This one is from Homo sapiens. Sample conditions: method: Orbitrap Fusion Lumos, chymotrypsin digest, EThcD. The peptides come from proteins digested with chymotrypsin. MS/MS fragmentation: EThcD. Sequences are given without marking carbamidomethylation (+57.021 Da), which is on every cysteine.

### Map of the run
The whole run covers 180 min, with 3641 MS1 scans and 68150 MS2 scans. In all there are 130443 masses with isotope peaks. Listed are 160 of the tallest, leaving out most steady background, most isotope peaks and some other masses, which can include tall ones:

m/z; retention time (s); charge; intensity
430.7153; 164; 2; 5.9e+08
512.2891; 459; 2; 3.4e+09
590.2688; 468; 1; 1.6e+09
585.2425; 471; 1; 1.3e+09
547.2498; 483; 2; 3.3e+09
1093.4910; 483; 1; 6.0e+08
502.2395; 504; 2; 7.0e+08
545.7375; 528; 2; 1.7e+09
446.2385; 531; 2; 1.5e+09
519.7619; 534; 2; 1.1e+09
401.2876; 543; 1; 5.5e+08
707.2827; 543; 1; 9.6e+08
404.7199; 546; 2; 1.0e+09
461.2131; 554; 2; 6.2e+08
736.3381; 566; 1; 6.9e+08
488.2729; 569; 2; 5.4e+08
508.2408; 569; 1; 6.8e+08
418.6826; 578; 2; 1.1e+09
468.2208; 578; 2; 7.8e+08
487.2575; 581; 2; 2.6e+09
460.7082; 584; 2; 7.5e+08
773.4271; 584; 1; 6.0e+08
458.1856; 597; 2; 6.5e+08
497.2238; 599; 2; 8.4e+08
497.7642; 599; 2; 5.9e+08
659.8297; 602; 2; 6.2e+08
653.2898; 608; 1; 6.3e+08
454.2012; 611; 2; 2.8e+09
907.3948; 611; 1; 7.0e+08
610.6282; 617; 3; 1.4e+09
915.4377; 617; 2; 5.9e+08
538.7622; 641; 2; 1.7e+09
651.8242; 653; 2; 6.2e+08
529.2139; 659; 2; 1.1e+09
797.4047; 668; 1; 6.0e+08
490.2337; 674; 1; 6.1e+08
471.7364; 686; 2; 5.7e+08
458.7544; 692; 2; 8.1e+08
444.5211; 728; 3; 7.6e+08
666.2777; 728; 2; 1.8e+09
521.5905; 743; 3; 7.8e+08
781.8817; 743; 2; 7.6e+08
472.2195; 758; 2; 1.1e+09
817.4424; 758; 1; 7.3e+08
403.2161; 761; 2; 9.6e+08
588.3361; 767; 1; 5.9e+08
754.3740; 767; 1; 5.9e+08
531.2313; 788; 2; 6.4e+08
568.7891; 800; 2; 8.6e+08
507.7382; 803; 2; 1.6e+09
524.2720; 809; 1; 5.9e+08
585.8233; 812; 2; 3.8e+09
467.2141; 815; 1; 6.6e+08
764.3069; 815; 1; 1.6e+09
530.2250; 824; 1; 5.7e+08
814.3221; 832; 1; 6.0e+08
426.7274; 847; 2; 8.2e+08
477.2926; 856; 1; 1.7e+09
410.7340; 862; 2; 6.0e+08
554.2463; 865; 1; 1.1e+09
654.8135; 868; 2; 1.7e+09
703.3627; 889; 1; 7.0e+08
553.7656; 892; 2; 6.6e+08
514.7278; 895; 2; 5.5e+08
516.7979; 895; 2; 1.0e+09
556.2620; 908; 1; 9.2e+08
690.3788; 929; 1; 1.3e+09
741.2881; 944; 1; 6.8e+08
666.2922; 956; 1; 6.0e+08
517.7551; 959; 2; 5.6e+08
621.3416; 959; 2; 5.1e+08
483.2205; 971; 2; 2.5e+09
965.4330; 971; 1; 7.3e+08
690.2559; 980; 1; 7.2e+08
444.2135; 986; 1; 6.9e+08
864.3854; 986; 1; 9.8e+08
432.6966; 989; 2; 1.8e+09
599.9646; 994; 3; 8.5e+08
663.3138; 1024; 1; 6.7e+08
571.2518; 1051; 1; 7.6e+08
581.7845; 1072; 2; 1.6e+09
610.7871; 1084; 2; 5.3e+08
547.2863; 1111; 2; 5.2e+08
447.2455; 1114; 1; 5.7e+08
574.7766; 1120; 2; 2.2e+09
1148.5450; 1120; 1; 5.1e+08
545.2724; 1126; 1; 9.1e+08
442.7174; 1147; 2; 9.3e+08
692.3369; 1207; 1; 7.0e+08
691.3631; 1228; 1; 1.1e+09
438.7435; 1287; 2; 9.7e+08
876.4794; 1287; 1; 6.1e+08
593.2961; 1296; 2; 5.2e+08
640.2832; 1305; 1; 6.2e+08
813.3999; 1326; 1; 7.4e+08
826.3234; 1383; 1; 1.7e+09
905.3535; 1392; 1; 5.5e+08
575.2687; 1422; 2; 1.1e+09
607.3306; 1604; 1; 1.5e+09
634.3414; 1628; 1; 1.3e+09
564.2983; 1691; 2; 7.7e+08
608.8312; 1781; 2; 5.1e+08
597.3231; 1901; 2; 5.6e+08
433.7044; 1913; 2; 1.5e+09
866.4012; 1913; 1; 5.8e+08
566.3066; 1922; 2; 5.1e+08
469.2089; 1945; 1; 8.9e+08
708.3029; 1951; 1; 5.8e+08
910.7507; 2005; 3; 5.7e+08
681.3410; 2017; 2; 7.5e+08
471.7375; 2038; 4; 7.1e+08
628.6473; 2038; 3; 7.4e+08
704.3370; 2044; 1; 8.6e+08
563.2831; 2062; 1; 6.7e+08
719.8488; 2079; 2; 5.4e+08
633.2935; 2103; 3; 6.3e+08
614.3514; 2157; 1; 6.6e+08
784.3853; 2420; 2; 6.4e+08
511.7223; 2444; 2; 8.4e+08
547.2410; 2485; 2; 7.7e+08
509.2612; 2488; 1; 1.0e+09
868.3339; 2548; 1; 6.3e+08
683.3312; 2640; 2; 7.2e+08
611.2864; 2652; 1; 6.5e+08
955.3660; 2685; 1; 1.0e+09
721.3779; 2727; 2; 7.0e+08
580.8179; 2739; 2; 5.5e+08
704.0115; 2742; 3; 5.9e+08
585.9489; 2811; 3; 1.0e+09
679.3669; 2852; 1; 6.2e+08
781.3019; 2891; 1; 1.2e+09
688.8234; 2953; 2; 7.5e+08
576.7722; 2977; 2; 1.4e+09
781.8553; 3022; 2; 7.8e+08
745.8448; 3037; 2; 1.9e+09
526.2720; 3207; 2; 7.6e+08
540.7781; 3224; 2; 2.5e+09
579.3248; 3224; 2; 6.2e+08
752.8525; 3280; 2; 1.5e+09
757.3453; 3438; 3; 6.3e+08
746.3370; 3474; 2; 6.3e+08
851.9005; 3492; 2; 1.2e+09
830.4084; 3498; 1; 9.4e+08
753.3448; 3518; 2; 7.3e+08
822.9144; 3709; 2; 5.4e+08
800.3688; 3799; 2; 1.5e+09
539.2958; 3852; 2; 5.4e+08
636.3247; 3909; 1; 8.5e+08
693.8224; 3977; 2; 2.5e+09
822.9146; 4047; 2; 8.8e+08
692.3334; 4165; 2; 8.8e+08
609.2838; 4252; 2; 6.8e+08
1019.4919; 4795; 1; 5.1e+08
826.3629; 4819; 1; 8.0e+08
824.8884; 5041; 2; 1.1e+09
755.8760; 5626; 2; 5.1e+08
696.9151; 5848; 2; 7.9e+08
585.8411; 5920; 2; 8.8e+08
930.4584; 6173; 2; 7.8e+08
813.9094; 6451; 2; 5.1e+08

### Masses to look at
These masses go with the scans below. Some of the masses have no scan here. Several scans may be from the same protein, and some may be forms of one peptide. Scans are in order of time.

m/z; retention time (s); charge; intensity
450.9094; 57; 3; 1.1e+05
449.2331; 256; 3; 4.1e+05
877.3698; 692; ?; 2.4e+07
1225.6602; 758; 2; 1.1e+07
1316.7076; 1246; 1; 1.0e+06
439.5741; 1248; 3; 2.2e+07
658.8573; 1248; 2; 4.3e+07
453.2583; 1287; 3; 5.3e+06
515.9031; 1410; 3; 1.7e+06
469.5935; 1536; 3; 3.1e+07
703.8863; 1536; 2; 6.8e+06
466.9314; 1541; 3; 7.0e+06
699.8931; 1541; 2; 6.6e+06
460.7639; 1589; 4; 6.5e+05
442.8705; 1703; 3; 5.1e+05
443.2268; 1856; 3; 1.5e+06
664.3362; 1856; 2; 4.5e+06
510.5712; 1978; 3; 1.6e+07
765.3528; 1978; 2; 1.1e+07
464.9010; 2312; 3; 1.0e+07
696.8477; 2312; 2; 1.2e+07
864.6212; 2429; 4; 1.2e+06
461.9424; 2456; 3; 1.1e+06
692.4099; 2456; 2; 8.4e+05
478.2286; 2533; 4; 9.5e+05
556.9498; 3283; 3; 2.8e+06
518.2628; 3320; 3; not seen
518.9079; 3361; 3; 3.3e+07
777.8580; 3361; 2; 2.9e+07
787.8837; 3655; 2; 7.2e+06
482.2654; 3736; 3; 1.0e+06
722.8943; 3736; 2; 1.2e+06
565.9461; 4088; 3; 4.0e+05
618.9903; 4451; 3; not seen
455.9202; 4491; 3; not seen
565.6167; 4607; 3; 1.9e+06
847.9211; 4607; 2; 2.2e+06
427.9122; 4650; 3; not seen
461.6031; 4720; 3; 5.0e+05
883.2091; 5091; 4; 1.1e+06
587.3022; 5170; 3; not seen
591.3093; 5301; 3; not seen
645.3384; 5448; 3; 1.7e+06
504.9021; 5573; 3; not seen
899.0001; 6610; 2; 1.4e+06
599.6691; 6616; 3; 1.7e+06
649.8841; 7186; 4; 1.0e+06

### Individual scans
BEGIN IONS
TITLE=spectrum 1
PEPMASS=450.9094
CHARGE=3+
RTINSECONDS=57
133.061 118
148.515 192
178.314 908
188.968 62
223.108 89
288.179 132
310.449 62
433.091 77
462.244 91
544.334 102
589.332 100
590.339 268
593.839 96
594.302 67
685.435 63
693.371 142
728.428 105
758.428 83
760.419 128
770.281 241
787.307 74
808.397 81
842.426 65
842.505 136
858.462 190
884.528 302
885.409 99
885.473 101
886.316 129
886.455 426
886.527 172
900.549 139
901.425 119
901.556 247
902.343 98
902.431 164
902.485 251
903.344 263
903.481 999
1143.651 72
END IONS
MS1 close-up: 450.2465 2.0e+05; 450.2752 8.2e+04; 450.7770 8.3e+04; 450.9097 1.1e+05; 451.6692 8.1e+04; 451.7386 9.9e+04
Ion assignments:
ion	m/z
c2	288.179
c4	544.334
c10++	593.839
z5	594.302
z6	693.371
c6	758.428
z7	808.397
c7	886.527
Match: NRQKDVKDGKY (high)

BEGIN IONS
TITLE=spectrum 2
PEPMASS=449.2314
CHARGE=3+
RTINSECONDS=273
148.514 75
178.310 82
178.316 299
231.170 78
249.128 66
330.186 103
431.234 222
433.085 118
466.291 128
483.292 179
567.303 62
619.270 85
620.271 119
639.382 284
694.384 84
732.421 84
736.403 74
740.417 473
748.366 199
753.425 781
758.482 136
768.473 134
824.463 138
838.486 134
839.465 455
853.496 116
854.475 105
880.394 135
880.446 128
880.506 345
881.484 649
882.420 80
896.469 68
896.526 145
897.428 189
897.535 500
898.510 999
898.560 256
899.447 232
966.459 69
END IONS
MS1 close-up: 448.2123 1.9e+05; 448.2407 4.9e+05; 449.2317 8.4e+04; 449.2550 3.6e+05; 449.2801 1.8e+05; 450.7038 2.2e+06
Ion assignments:
ion	m/z
c6	736.403
c8	966.459
Match: KKEVSM(+15.99)DDHKL (low); PAGPPGPPGPPGPPGP (very low)
More than one sequence is compatible with the scan.

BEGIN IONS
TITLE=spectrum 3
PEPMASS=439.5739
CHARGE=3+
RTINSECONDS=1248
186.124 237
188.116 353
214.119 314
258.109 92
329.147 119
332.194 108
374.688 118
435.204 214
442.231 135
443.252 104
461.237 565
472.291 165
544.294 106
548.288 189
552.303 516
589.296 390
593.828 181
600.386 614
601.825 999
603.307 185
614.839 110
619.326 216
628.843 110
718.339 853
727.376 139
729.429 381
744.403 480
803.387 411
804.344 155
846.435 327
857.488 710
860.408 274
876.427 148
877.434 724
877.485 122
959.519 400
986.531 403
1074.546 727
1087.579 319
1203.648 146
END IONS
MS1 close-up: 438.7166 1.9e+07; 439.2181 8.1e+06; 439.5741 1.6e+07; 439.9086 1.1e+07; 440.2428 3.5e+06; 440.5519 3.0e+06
Ion assignments:
ion	m/z
a2	186.124
y3++	188.116
b2	214.119
int EQ	258.109
c3	332.194
c4	461.237
z4	472.291
z9++	544.294
y9++	552.303
c5	589.296
z10++	593.828
z5	600.386
c6	718.339
z6	729.429
c7	846.435
z7	857.488
c8	959.519
z8	986.531
c9	1074.546
z9	1087.579
Match: NVTEQEKIDKL (very high)

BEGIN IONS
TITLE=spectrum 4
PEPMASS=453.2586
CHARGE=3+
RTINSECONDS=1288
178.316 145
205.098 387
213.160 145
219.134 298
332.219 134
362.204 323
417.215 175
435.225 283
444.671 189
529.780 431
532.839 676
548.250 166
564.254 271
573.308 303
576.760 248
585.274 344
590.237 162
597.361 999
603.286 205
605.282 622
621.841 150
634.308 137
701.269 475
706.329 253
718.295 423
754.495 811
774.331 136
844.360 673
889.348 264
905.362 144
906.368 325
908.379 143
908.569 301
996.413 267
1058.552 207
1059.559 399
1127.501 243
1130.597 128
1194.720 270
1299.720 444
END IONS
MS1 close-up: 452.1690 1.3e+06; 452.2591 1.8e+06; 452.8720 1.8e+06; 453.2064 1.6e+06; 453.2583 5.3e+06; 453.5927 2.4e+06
Ion assignments:
ion	m/z
b2	213.160
z9++	529.780
c10++	532.839
y10++	573.308
c11++	597.361
y5-H2O	603.286
z5	605.282
z11++	621.841
z6	706.329
c7	754.495
c9	908.569
z9	1058.552
z9+H	1059.559
z10+H	1130.597
Match: VLARPVTGPREY (very high)

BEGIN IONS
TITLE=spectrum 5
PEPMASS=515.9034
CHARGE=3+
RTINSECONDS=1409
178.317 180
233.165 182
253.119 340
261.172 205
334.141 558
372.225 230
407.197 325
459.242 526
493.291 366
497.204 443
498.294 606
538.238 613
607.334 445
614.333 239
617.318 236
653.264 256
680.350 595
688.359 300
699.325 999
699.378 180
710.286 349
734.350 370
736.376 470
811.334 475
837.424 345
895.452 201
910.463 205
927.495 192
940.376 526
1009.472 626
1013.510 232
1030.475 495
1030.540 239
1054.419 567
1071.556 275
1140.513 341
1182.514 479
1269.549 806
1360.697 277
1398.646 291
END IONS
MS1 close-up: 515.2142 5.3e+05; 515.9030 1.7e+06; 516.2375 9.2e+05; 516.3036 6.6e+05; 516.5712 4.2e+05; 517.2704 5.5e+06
Ion assignments:
ion	m/z
c3	407.197
z4	493.291
c4	538.238
z5	607.334
c5	653.264
c12++	699.325
c6	710.286
z6	736.376
c7	811.334
z7	837.424
z8+H	895.452
y8	910.463
c8	940.376
z9	1009.472
c9	1054.419
z10	1140.513
c10	1182.514
c11	1269.549
Match: M(+15.99)IEMDGTENKSKF (very high)

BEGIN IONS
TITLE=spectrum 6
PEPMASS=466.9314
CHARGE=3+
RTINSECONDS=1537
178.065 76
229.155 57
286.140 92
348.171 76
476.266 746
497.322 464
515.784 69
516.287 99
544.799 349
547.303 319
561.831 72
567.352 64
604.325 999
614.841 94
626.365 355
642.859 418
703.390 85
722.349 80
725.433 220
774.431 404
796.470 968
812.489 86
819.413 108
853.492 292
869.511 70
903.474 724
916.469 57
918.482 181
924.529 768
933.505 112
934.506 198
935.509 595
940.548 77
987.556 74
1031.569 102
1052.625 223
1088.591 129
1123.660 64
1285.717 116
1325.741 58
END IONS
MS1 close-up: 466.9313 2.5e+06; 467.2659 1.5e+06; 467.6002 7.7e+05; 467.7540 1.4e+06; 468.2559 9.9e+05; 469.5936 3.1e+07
Ion assignments:
ion	m/z
y2	229.155
c3	348.171
c4	476.266
z5	497.322
c10++	516.287
c11++	544.799
c5	547.303
c6	604.325
y12++	614.841
z6	626.365
c13++	642.859
z7	725.433
c8	774.431
z8	796.470
y8	812.489
z9	853.492
y9	869.511
c9	903.474
z10	924.529
y10	940.548
c10	1031.569
z11	1052.625
c11	1088.591
Match: AVCKAGAVEKGVPL (very high)

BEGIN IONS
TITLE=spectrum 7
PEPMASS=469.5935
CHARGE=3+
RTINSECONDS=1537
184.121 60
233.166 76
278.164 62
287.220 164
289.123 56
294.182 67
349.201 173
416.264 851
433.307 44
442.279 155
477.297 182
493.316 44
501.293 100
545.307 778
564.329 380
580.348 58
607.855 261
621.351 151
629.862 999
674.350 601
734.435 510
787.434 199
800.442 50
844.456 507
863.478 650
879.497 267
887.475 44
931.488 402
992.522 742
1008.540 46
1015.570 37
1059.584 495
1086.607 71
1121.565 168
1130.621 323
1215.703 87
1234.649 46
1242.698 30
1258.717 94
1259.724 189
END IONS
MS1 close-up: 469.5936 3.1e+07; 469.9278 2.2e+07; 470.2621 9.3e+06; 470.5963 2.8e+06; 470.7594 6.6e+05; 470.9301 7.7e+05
Ion assignments:
ion	m/z
z2	278.164
c2	287.220
y2	294.182
z3	349.201
c3	416.264
z4	477.297
y4	493.316
c4	545.307
z5	564.329
y5	580.348
z6	621.351
c11++	629.862
c5	674.350
z7	734.435
c6	787.434
c7	844.456
z8	863.478
y8	879.497
c8	931.488
z9	992.522
y9	1008.540
c9	1059.584
z10	1121.565
c10	1130.621
z11	1234.649
c11	1258.717
Match: RIEEELGSKAKF (very high)

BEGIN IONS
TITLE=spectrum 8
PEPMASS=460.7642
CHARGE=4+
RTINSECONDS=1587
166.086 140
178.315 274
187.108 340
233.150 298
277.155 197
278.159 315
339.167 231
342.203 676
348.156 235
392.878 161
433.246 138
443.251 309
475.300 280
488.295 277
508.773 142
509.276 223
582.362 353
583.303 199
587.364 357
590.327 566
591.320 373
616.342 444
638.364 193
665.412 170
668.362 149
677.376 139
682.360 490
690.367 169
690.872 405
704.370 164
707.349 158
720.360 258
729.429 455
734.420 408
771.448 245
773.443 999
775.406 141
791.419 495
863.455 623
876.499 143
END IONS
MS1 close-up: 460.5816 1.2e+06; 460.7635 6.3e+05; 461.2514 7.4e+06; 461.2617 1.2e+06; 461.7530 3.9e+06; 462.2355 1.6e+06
Ion assignments: no ion series assigned
Match: unassigned

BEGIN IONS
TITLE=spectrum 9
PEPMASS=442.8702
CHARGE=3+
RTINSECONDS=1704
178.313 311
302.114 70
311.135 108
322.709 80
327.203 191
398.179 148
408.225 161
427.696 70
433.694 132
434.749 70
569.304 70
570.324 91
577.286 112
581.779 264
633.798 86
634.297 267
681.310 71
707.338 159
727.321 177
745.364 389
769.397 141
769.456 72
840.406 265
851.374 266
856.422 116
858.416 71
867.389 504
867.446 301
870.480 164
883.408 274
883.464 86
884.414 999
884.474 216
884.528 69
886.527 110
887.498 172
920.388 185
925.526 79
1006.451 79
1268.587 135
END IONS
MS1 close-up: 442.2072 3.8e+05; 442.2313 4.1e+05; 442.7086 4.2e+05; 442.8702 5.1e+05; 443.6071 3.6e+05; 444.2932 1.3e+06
Ion assignments:
ion	m/z
c3	408.225
c10++	581.779
c6	707.338
z8	920.388
c9	1006.451
Match: DFKSPDDPSRY (high)

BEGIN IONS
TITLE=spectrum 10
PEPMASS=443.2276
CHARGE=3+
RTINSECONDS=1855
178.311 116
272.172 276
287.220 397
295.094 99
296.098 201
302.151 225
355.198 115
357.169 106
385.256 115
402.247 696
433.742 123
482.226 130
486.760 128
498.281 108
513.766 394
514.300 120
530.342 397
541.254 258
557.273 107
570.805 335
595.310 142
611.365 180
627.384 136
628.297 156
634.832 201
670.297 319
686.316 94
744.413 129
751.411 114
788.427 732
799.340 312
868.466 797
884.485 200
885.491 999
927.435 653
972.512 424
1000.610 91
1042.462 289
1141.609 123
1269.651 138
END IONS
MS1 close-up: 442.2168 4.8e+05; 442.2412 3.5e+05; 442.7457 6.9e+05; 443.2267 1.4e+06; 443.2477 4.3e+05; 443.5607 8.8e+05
Ion assignments:
ion	m/z
c2	287.220
y2	302.151
z3	357.169
c3	402.247
c8++	486.760
b9++	513.766
c4	530.342
z5	541.254
y5	557.273
c10++	570.805
z6	670.297
y6	686.316
c6	788.427
z7	799.340
z8	927.435
c8	972.512
z9	1042.462
Match: RLDKEESPAPW (very high)

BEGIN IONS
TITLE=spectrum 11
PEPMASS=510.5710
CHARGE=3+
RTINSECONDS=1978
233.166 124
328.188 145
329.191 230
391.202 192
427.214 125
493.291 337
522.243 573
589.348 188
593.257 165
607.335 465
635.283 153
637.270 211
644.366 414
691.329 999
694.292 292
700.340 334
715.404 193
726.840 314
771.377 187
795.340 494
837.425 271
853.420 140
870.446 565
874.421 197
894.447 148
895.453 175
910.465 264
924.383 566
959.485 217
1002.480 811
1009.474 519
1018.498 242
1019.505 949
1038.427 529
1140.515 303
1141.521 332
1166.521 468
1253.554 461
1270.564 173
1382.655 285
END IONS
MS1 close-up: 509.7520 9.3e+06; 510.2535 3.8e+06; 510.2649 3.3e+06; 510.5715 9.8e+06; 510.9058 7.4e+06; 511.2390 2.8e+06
Relative to scan 5, the neutral mass is about 16.00 Da lighter. The peaks in common include that scan's y8, z4, z5, z7, z9 and z10. Moved by the same mass: scan 5's c3 to 391.202, c4 to 522.243, c5 to 637.270, c6 to 694.292, c7 to 795.340.
Ion assignments:
ion	m/z
c3	391.202
z4	493.291
c4	522.243
z5	607.335
z11++	635.283
c5	637.270
c12++	691.329
c6	694.292
c7	795.340
z7	837.425
z8	894.447
z8+H	895.453
y8	910.465
c8	924.383
z9	1009.474
c9	1038.427
z10	1140.515
z10+H	1141.521
c10	1166.521
c11	1253.554
z11+H	1270.564
z12	1382.655
Match: MIEMDGTENKSKF (very high)

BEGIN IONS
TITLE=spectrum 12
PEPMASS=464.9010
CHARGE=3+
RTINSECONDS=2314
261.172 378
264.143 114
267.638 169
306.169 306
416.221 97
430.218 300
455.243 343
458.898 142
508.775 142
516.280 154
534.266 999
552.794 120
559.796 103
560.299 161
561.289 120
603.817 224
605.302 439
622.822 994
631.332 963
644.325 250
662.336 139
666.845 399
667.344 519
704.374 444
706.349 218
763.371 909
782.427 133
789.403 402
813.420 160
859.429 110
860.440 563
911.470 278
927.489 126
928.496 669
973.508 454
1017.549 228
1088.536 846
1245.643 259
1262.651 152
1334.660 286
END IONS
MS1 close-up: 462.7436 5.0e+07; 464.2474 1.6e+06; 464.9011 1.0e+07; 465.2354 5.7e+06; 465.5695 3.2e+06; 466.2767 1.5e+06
Ion assignments:
ion	m/z
y4++	267.638
z2	306.169
b9++	430.218
parent-H2O+++	458.898
z9++	508.775
y4	534.266
y10++	560.299
y11++	603.817
c6	605.302
c12++	622.822
z5	631.332
y6	704.374
c7	706.349
c8	763.371
z7	789.403
b9	859.429
z8	860.440
c10	973.508
z9+H	1017.549
c11	1088.536
z12+H	1262.651
Match: DASSRATGIPDRF (very high)

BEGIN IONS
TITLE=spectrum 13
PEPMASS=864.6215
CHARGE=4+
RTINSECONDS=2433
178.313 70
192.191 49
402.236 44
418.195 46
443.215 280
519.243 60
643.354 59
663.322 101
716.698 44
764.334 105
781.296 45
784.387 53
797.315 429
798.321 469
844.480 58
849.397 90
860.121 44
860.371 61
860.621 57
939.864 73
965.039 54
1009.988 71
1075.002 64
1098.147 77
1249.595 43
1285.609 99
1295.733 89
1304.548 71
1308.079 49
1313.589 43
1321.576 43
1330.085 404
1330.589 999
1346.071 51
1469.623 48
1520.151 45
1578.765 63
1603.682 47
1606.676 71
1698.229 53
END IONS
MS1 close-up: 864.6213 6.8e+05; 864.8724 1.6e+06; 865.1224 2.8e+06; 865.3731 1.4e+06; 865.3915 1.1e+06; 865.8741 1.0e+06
Ion assignments: no ion series assigned
Match: no peptide assigned

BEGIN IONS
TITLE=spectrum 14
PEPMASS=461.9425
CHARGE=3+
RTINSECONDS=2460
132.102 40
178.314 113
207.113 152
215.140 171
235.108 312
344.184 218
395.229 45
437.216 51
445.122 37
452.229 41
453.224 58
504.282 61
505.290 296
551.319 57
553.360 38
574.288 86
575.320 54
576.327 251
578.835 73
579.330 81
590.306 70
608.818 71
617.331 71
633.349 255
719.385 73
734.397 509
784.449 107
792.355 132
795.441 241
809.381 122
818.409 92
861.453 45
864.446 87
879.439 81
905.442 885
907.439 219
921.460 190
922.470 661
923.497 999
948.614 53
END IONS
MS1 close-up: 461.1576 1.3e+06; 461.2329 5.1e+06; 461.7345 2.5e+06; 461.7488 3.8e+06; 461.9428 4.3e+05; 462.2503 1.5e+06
Ion assignments:
ion	m/z
y1	132.102
c3	437.216
z5	553.360
c10++	578.835
c6	719.385
z9	948.614
Match: YQQKPGLAPRLL (high)

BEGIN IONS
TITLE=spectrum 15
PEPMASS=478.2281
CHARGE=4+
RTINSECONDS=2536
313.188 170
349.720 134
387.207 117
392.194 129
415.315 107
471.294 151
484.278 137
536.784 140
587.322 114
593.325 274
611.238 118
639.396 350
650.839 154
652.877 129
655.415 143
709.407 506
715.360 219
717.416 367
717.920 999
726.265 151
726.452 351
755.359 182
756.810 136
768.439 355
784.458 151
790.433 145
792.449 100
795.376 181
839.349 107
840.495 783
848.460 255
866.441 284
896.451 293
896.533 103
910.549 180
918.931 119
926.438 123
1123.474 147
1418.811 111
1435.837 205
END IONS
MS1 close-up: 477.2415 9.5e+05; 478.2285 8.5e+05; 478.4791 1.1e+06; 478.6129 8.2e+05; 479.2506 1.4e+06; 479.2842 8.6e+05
Ion assignments:
ion	m/z
c6++	349.720
c3	415.315
c9++	536.784
c10++	593.325
z4	611.238
c11++	650.839
c12++	715.360
z5	726.265
y12++	756.810
c13++	795.376
z6	839.349
Match: RKIGPECVDIDECRY (very high)

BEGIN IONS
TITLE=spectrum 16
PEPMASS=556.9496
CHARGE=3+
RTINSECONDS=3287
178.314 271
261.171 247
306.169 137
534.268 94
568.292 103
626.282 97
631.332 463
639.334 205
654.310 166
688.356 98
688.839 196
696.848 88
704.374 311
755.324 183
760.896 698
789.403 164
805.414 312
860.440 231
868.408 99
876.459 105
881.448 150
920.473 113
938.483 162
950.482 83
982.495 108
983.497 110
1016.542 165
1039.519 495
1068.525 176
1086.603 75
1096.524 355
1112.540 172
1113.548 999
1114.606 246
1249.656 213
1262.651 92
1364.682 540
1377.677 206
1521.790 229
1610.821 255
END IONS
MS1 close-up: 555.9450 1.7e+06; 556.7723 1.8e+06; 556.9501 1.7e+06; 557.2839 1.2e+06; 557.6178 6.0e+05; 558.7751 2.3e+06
Compared with scan 12, this peptide measures about 276.15 Da heavier. Recurring here: scan 12's y4, y6, z2, z5, z7 and z8. Shifted by that mass, divided by the ion's charge: scan 12's b9++ to 568.292 (b11++ here), c6 to 881.448 (c8 here), c7 to 982.495 (c9 here), c8 to 1039.519 (c10 here), c10 to 1249.656 (c12 here).
Ion assignments:
ion	m/z
z2	306.169
y4	534.268
b11++	568.292
z5	631.332
y12++	639.334
c6	654.310
z6	688.356
z13++	688.839
y13++	696.848
y6	704.374
c14++	760.896
z7	789.403
y7	805.414
z8	860.440
y8	876.459
c8	881.448
c9	982.495
c9 M+1	983.497
z9	1016.542
c10	1039.519
c12	1249.656
z12+H	1262.651
c13	1364.682
z13+H	1377.677
Match: IYDASSRATGIPDRF (very high)

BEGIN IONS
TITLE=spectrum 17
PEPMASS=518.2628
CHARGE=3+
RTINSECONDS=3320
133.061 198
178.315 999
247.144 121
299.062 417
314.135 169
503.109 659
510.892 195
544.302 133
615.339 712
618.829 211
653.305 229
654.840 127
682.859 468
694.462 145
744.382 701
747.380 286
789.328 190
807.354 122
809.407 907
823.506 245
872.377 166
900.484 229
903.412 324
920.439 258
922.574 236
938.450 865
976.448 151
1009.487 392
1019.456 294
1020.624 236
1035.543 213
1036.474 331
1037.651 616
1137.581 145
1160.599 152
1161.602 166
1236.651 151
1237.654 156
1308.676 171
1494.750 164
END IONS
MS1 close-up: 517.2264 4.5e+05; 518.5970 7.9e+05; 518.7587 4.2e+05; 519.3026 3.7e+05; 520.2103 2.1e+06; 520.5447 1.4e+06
Ion assignments: no ion series assigned
Match: unassigned

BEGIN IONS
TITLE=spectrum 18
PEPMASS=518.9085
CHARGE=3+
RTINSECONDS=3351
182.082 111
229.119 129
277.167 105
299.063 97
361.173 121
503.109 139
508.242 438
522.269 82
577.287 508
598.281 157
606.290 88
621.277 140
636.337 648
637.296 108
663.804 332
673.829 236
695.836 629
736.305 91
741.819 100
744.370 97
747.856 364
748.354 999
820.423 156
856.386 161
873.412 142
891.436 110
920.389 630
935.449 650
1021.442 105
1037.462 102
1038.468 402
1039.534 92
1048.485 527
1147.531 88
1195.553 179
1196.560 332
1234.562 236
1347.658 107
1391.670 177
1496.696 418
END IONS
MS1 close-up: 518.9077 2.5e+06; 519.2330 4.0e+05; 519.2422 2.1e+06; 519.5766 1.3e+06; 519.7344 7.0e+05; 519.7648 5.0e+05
Compared with scan 9, this peptide measures about 228.11 Da heavier. Recurring here: that scan's z8. Shifted by that mass, divided by the ion's charge: that scan's c3 to 636.337 (c5 here), c6 to 935.449 (c8 here), c9 to 1234.562 (c11 here), c10++ to 695.836 (c12++ here).
Ion assignments:
ion	m/z
y1	182.082
b2	229.119
c3	361.173
c4	508.242
y4	522.269
z10++	598.281
y10++	606.290
z5	621.277
c5	636.337
y5	637.296
y11++	663.804
c12++	695.836
z6	736.305
c7	820.423
z8	920.389
c8	935.449
z9	1048.485
c10	1147.531
z10	1195.553
z10+H	1196.560
c11	1234.562
Match: DLDFKSPDDPSRY (very high)

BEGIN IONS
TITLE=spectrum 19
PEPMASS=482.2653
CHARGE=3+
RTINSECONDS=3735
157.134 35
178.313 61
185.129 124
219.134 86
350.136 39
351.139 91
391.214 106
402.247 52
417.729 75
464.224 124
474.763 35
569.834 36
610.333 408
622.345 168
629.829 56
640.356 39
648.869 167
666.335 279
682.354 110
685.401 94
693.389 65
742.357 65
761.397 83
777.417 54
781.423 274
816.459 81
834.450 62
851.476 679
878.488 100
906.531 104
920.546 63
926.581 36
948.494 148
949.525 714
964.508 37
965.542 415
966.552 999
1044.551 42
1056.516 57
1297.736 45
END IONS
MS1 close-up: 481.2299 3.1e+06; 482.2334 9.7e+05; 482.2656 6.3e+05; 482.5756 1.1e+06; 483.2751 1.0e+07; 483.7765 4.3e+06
Ion assignments:
ion	m/z
c3	402.247
c10++	569.834
b12++	640.356
c12++	648.869
c6	685.401
z7	761.397
y7	777.417
c8	926.581
z10	1044.551
Match: RDISPVLKDPASF (high)

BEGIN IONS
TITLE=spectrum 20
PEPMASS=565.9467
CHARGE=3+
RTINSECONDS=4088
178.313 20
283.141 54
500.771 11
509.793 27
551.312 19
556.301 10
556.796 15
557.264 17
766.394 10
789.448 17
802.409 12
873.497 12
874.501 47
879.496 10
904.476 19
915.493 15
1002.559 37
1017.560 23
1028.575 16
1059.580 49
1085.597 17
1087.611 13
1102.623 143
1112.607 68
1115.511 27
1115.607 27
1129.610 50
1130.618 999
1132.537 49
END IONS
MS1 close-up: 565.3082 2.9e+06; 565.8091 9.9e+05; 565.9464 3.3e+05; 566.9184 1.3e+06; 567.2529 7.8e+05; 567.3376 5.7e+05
Ion assignments:
ion	m/z
c13++	766.394
c7	879.496
Match: YLKIDTQDIEASHY (low)

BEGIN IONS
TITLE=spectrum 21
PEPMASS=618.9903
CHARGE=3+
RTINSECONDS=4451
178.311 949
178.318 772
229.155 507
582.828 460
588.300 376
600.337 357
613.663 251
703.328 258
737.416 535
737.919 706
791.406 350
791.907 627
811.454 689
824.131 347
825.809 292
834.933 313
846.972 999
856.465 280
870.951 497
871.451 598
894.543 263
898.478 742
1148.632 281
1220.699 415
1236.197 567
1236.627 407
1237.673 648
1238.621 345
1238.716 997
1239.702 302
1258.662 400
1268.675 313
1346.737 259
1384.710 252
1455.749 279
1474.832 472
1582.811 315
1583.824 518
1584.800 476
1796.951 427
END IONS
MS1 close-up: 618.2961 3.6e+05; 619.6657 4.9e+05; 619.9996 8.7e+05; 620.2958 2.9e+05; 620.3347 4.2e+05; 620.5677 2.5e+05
Ion assignments:
ion	m/z
c6	588.300
c7	703.328
z14++	791.406
z14++ M+1	791.907
y15++	834.933
c16++	870.951
c16++ M+1	871.451
z11	1268.675
c13	1384.710
c14	1455.749
z14+H	1582.811
z14+H M+1	1583.824
c15	1584.800
Match: SVASPEDLTDPRVAERL (very high)

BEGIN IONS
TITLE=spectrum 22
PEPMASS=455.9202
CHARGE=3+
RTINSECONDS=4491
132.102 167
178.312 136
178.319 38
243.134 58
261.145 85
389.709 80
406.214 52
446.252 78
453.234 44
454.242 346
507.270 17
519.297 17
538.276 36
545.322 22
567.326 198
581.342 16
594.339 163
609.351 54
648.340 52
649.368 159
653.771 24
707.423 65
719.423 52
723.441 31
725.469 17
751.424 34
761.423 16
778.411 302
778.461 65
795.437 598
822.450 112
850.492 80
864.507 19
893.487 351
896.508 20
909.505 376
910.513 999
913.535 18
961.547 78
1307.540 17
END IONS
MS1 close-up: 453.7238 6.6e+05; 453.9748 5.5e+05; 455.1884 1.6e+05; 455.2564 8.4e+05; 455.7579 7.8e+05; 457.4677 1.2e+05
Ion assignments:
ion	m/z
c3	406.214
z5	507.270
c4	519.297
c9++	545.322
c11++	609.351
c5	648.340
z7	719.423
c6	761.423
c8	961.547
Match: MKELELVTKAGF (high)

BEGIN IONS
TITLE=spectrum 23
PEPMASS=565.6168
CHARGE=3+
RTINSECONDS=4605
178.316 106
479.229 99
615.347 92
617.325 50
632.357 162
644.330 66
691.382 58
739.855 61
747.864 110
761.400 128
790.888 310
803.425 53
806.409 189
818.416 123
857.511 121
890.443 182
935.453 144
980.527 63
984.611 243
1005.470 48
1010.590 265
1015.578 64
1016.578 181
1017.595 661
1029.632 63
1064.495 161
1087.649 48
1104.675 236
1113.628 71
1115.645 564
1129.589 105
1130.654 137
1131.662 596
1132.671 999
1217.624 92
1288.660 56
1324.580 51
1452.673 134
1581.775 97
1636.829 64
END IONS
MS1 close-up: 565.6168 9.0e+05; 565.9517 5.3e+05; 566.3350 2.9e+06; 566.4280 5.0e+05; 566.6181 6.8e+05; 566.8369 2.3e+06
Ion assignments:
ion	m/z
c4	479.229
y10++	617.325
z5	632.357
c6	691.382
z12++	739.855
y12++	747.864
z6	761.400
c13++	790.888
c7	806.409
z7	890.443
c8	935.453
z8	1005.470
c9	1064.495
z10	1217.624
c11	1324.580
c12	1452.673
Match: SITCLVDEEEMKKL (very high)

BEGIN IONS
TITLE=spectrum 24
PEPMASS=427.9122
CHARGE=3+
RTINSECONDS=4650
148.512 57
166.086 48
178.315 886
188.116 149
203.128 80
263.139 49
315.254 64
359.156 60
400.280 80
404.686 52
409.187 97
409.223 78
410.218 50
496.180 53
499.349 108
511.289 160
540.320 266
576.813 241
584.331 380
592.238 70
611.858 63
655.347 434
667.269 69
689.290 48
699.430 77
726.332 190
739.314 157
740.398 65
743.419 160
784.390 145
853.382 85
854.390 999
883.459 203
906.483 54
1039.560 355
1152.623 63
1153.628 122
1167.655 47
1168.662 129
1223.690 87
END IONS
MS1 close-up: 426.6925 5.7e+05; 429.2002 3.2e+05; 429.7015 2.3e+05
Ion assignments:
ion	m/z
int VY	263.139
z3	400.280
z4	499.349
y8++	511.289
c4	540.320
z9++	576.813
c9++	584.331
c5	655.347
z6	743.419
c6	784.390
c7	883.459
z7	906.483
c8	1039.560
z9	1152.623
z9+H	1153.628
c9	1167.655
Match: IFVYDEVRKL (very high)

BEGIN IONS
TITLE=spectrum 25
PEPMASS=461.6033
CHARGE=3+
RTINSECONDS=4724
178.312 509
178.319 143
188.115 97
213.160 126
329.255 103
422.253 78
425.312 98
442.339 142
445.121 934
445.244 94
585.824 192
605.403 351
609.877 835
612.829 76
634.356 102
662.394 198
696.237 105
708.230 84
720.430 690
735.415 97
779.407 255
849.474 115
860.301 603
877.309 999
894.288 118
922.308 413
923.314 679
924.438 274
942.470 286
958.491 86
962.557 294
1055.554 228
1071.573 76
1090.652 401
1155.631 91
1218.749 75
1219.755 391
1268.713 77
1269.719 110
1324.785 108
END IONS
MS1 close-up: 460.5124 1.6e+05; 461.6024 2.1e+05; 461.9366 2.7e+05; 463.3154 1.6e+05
Ion assignments:
ion	m/z
b2	213.160
c3	329.255
z3	422.253
b4	425.312
c4	442.339
y9++	585.824
c5	605.403
c10++	609.877
z10++	634.356
y5-H2O	662.394
c6	720.430
z6	779.407
c7	849.474
z7	942.470
y7	958.491
c8	962.557
z8	1055.554
y8	1071.573
c9	1090.652
z9+H	1155.631
c10	1218.749
z10+H	1268.713
z10+H M+1	1269.719
Match: VLVLYDEIKKY (very high)

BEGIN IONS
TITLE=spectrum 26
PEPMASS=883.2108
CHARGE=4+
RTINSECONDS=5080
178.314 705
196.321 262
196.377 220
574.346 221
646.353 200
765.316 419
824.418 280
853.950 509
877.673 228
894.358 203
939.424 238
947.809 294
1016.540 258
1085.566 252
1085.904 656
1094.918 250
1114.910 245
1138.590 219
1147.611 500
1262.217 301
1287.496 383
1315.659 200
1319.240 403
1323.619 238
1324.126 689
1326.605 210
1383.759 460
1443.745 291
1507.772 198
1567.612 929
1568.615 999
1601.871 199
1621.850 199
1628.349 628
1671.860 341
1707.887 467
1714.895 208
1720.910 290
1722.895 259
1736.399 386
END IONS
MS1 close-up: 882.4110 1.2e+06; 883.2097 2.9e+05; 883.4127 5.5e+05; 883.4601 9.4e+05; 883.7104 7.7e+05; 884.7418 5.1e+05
Ion assignments:
ion	m/z
c7	646.353
z6	765.316
z7	894.358
c11	1016.540
z30+++	1085.566
c31+++	1085.904
c25++	1262.217
z23++	1315.659
c26++	1319.240
c27++	1383.759
c31++	1628.349
y32++	1714.895
Match: TASAGIQVVGDDLTVTNPKRIAKAVNEKSCNCL (high)

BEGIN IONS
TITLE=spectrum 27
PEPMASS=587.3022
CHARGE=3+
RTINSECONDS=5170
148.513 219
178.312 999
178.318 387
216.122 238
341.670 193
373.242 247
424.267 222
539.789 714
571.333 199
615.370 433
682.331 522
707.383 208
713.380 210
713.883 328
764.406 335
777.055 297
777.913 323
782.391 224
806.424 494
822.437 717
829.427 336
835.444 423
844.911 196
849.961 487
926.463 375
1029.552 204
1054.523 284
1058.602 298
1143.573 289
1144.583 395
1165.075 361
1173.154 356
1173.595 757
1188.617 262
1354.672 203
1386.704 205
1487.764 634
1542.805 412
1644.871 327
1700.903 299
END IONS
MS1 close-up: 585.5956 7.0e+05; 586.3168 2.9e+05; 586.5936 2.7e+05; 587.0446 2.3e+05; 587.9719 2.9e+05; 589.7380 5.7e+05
Ion assignments:
ion	m/z
y6++	341.670
c4	424.267
b11++	539.789
y6	682.331
c7	707.383
c14++	713.883
c8	764.406
c15++	777.913
c16++	806.424
c9	835.444
z8	926.463
z10	1054.523
Match: HLGVGPEGAFLPPHQGF (very high)

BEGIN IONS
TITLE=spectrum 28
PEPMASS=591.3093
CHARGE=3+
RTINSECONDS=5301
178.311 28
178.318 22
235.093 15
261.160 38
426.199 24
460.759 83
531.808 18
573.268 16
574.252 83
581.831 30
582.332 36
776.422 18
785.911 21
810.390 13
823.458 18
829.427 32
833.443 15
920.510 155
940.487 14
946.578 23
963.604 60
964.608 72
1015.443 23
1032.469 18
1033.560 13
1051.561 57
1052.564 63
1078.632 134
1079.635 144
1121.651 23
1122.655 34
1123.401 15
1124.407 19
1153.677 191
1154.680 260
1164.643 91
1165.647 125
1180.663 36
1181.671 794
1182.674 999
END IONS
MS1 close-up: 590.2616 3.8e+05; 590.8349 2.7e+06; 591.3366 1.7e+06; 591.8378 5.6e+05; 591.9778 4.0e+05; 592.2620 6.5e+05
Ion assignments:
ion	m/z
c7	776.422
c15++	785.911
c16++	829.427
c8	833.443
z9	940.487
c10	1033.560
Match: WPGHIAPGVTHELASSL (high)

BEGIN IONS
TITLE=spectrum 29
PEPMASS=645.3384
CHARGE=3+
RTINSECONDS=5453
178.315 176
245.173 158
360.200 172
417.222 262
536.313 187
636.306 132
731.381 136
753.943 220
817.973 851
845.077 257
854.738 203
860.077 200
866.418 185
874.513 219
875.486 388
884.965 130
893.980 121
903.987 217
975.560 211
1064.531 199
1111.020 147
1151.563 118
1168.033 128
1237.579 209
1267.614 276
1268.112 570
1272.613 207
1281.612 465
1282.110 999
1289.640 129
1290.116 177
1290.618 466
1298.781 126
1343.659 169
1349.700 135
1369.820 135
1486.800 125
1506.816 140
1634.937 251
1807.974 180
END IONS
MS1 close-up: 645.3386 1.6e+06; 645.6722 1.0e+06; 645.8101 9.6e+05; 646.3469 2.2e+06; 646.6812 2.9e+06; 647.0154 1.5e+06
Ion assignments:
ion	m/z
b17++	884.965
c14	1486.800
Match: VVTSQVVNTANEAREVAF (low)

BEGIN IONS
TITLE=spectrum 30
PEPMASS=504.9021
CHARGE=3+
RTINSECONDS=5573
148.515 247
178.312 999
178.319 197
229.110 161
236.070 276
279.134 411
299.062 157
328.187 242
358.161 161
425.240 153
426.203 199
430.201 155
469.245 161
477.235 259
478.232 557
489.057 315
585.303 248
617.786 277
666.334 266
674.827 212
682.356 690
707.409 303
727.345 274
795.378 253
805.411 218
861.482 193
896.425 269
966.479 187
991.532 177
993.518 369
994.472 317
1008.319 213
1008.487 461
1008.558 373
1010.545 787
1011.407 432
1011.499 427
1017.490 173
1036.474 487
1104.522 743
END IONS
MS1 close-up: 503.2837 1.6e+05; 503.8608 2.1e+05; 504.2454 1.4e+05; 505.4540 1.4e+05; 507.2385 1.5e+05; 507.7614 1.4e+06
Ion assignments:
ion	m/z
y2	279.134
int LVD	328.187
y3	426.203
c3	478.232
b10++	617.786
c11++	674.827
c6	805.411
c8	1017.490
z9	1036.474
c9	1104.522
Match: HWHLVDDPSFPY (very high)

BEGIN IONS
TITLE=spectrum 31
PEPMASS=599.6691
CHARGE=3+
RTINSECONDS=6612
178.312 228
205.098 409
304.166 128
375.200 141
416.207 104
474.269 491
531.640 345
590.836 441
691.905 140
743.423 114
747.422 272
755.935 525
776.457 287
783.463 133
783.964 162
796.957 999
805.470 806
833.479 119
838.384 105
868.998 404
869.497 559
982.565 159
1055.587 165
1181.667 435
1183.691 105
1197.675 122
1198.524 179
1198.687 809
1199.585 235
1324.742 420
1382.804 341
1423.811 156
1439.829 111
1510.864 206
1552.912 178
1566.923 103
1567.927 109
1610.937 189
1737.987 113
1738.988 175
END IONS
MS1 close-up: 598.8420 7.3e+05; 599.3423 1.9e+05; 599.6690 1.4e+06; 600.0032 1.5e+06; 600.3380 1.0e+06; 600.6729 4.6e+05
Ion assignments:
ion	m/z
y1	205.098
y2	304.166
c3	375.200
z3	416.207
c4	474.269
c12++	691.905
z6	743.423
b13++	747.422
c13++	755.935
z13++	776.457
b14++	796.957
c14++	805.470
z14++	833.479
c9	1055.587
z11	1324.742
c12	1382.804
z12	1423.811
y12	1439.829
c13	1510.864
z13+H	1552.912
y13	1567.927
Match: DNKVKIQPDTIIQVW (very high)

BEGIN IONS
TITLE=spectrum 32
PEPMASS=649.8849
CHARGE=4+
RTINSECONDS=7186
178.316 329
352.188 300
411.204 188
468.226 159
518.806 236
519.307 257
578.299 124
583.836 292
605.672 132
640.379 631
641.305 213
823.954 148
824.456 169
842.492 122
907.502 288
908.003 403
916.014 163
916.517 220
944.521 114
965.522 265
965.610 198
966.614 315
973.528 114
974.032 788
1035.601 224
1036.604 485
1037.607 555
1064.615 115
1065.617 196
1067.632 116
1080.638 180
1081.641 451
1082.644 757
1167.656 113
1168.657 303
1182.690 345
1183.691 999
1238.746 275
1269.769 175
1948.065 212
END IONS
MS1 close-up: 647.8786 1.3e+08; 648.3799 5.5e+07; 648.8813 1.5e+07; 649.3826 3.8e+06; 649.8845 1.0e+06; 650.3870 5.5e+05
Ion assignments:
ion	m/z
b7++	352.188
y25+++	842.492
b13-H2O	1167.656
b13-NH3	1168.657
Match: AKDFLAGGVAAAISKTAVAPIERVKL (low)

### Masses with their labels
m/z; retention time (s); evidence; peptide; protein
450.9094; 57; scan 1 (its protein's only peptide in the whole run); NRQKDVKDGKY; RPS18 (rests on one peptide)
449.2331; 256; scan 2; KKEVSM(+15.99)DDHKL (only a guess); ATP1A1, if the peptide is right
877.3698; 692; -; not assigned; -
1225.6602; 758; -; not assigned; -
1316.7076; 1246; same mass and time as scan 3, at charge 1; NVTEQEKIDKL; ENO1
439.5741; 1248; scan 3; NVTEQEKIDKL; ENO1
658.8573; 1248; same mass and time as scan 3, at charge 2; NVTEQEKIDKL; ENO1
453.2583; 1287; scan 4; VLARPVTGPREY; EFEMP2
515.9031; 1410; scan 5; M(+15.99)IEMDGTENKSKF; ENO1
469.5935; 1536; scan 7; RIEEELGSKAKF; ENO1
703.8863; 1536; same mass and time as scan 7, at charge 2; RIEEELGSKAKF; ENO1
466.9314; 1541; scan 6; AVCKAGAVEKGVPL; ENO1
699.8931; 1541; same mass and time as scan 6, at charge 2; AVCKAGAVEKGVPL; ENO1
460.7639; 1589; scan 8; not assigned; -
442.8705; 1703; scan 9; DFKSPDDPSRY; ENO1
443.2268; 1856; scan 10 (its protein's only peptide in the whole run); RLDKEESPAPW; LILRB4 (rests on one peptide)
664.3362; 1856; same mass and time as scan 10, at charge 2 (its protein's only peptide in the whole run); RLDKEESPAPW; LILRB4 (rests on one peptide)
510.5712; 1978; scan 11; MIEMDGTENKSKF; ENO1
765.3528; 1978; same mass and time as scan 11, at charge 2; MIEMDGTENKSKF; ENO1
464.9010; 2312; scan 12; DASSRATGIPDRF; IGKV3D-20
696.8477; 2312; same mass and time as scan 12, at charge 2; DASSRATGIPDRF; IGKV3D-20
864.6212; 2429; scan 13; not assigned; -
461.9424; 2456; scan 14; YQQKPGLAPRLL; IGKV3D-20
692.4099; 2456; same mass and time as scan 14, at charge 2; YQQKPGLAPRLL; IGKV3D-20
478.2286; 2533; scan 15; RKIGPECVDIDECRY; EFEMP2
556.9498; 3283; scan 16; IYDASSRATGIPDRF; IGKV3D-20
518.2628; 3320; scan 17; not assigned; -
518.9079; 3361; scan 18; DLDFKSPDDPSRY; ENO1
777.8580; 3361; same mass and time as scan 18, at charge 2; DLDFKSPDDPSRY; ENO1
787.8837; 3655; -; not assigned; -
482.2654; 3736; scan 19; RDISPVLKDPASF; APRT
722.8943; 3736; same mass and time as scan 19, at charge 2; RDISPVLKDPASF; APRT
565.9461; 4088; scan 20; YLKIDTQDIEASHY (uncertain); C5, if the peptide is right
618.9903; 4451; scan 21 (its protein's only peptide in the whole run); SVASPEDLTDPRVAERL; MUC20 (rests on one peptide)
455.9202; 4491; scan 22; MKELELVTKAGF; HEXA
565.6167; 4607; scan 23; SITCLVDEEEMKKL; ITIH1
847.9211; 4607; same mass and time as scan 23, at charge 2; SITCLVDEEEMKKL; ITIH1
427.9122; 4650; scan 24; IFVYDEVRKL; ATP1A1
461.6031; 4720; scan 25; VLVLYDEIKKY; SLC25A5 (or a close relative)
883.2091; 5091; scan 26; TASAGIQVVGDDLTVTNPKRIAKAVNEKSCNCL; ENO1
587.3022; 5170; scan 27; HLGVGPEGAFLPPHQGF; ARSA
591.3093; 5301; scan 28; WPGHIAPGVTHELASSL; ARSA
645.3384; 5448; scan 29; VVTSQVVNTANEAREVAF (only a guess); ITIH1, if the peptide is right
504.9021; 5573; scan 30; HWHLVDDPSFPY; HEXA
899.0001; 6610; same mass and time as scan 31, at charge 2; DNKVKIQPDTIIQVW; HEXA
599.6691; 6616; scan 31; DNKVKIQPDTIIQVW; HEXA
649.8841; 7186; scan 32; AKDFLAGGVAAAISKTAVAPIERVKL (only a guess); SLC25A5, if the peptide is right

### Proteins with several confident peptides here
- Scans 3, 5, 6, 7, 9, 11, 18 and 26: 7 peptides of Alpha-enolase (ENO1, P06733). These scans cover residues 83-106, 117-130, 258-270, 308-340 and 412-423 of its 434 residues.
- Scans 4 and 15: 2 peptides of EGF-containing fibulin-like extracellular matrix protein 2 (EFEMP2, O95967). These scans cover residues 156-170 and 400-411 of its 443 residues.
- Scans 12, 14 and 16: 3 peptides of Immunoglobulin kappa variable 3D-20 (IGKV3D-20, A0A0C4DH25). These scans cover residues 57-83 of its 116 residues.
- Scans 22, 30 and 31: 3 peptides of Beta-hexosaminidase subunit alpha (HEXA, P06865). These scans cover residues 202-213, 378-392 and 401-412 of its 529 residues.
- Scans 27 and 28: 2 peptides of Arylsulfatase A (ARSA, P15289). These scans cover residues 125-141 and 318-334 of its 507 residues.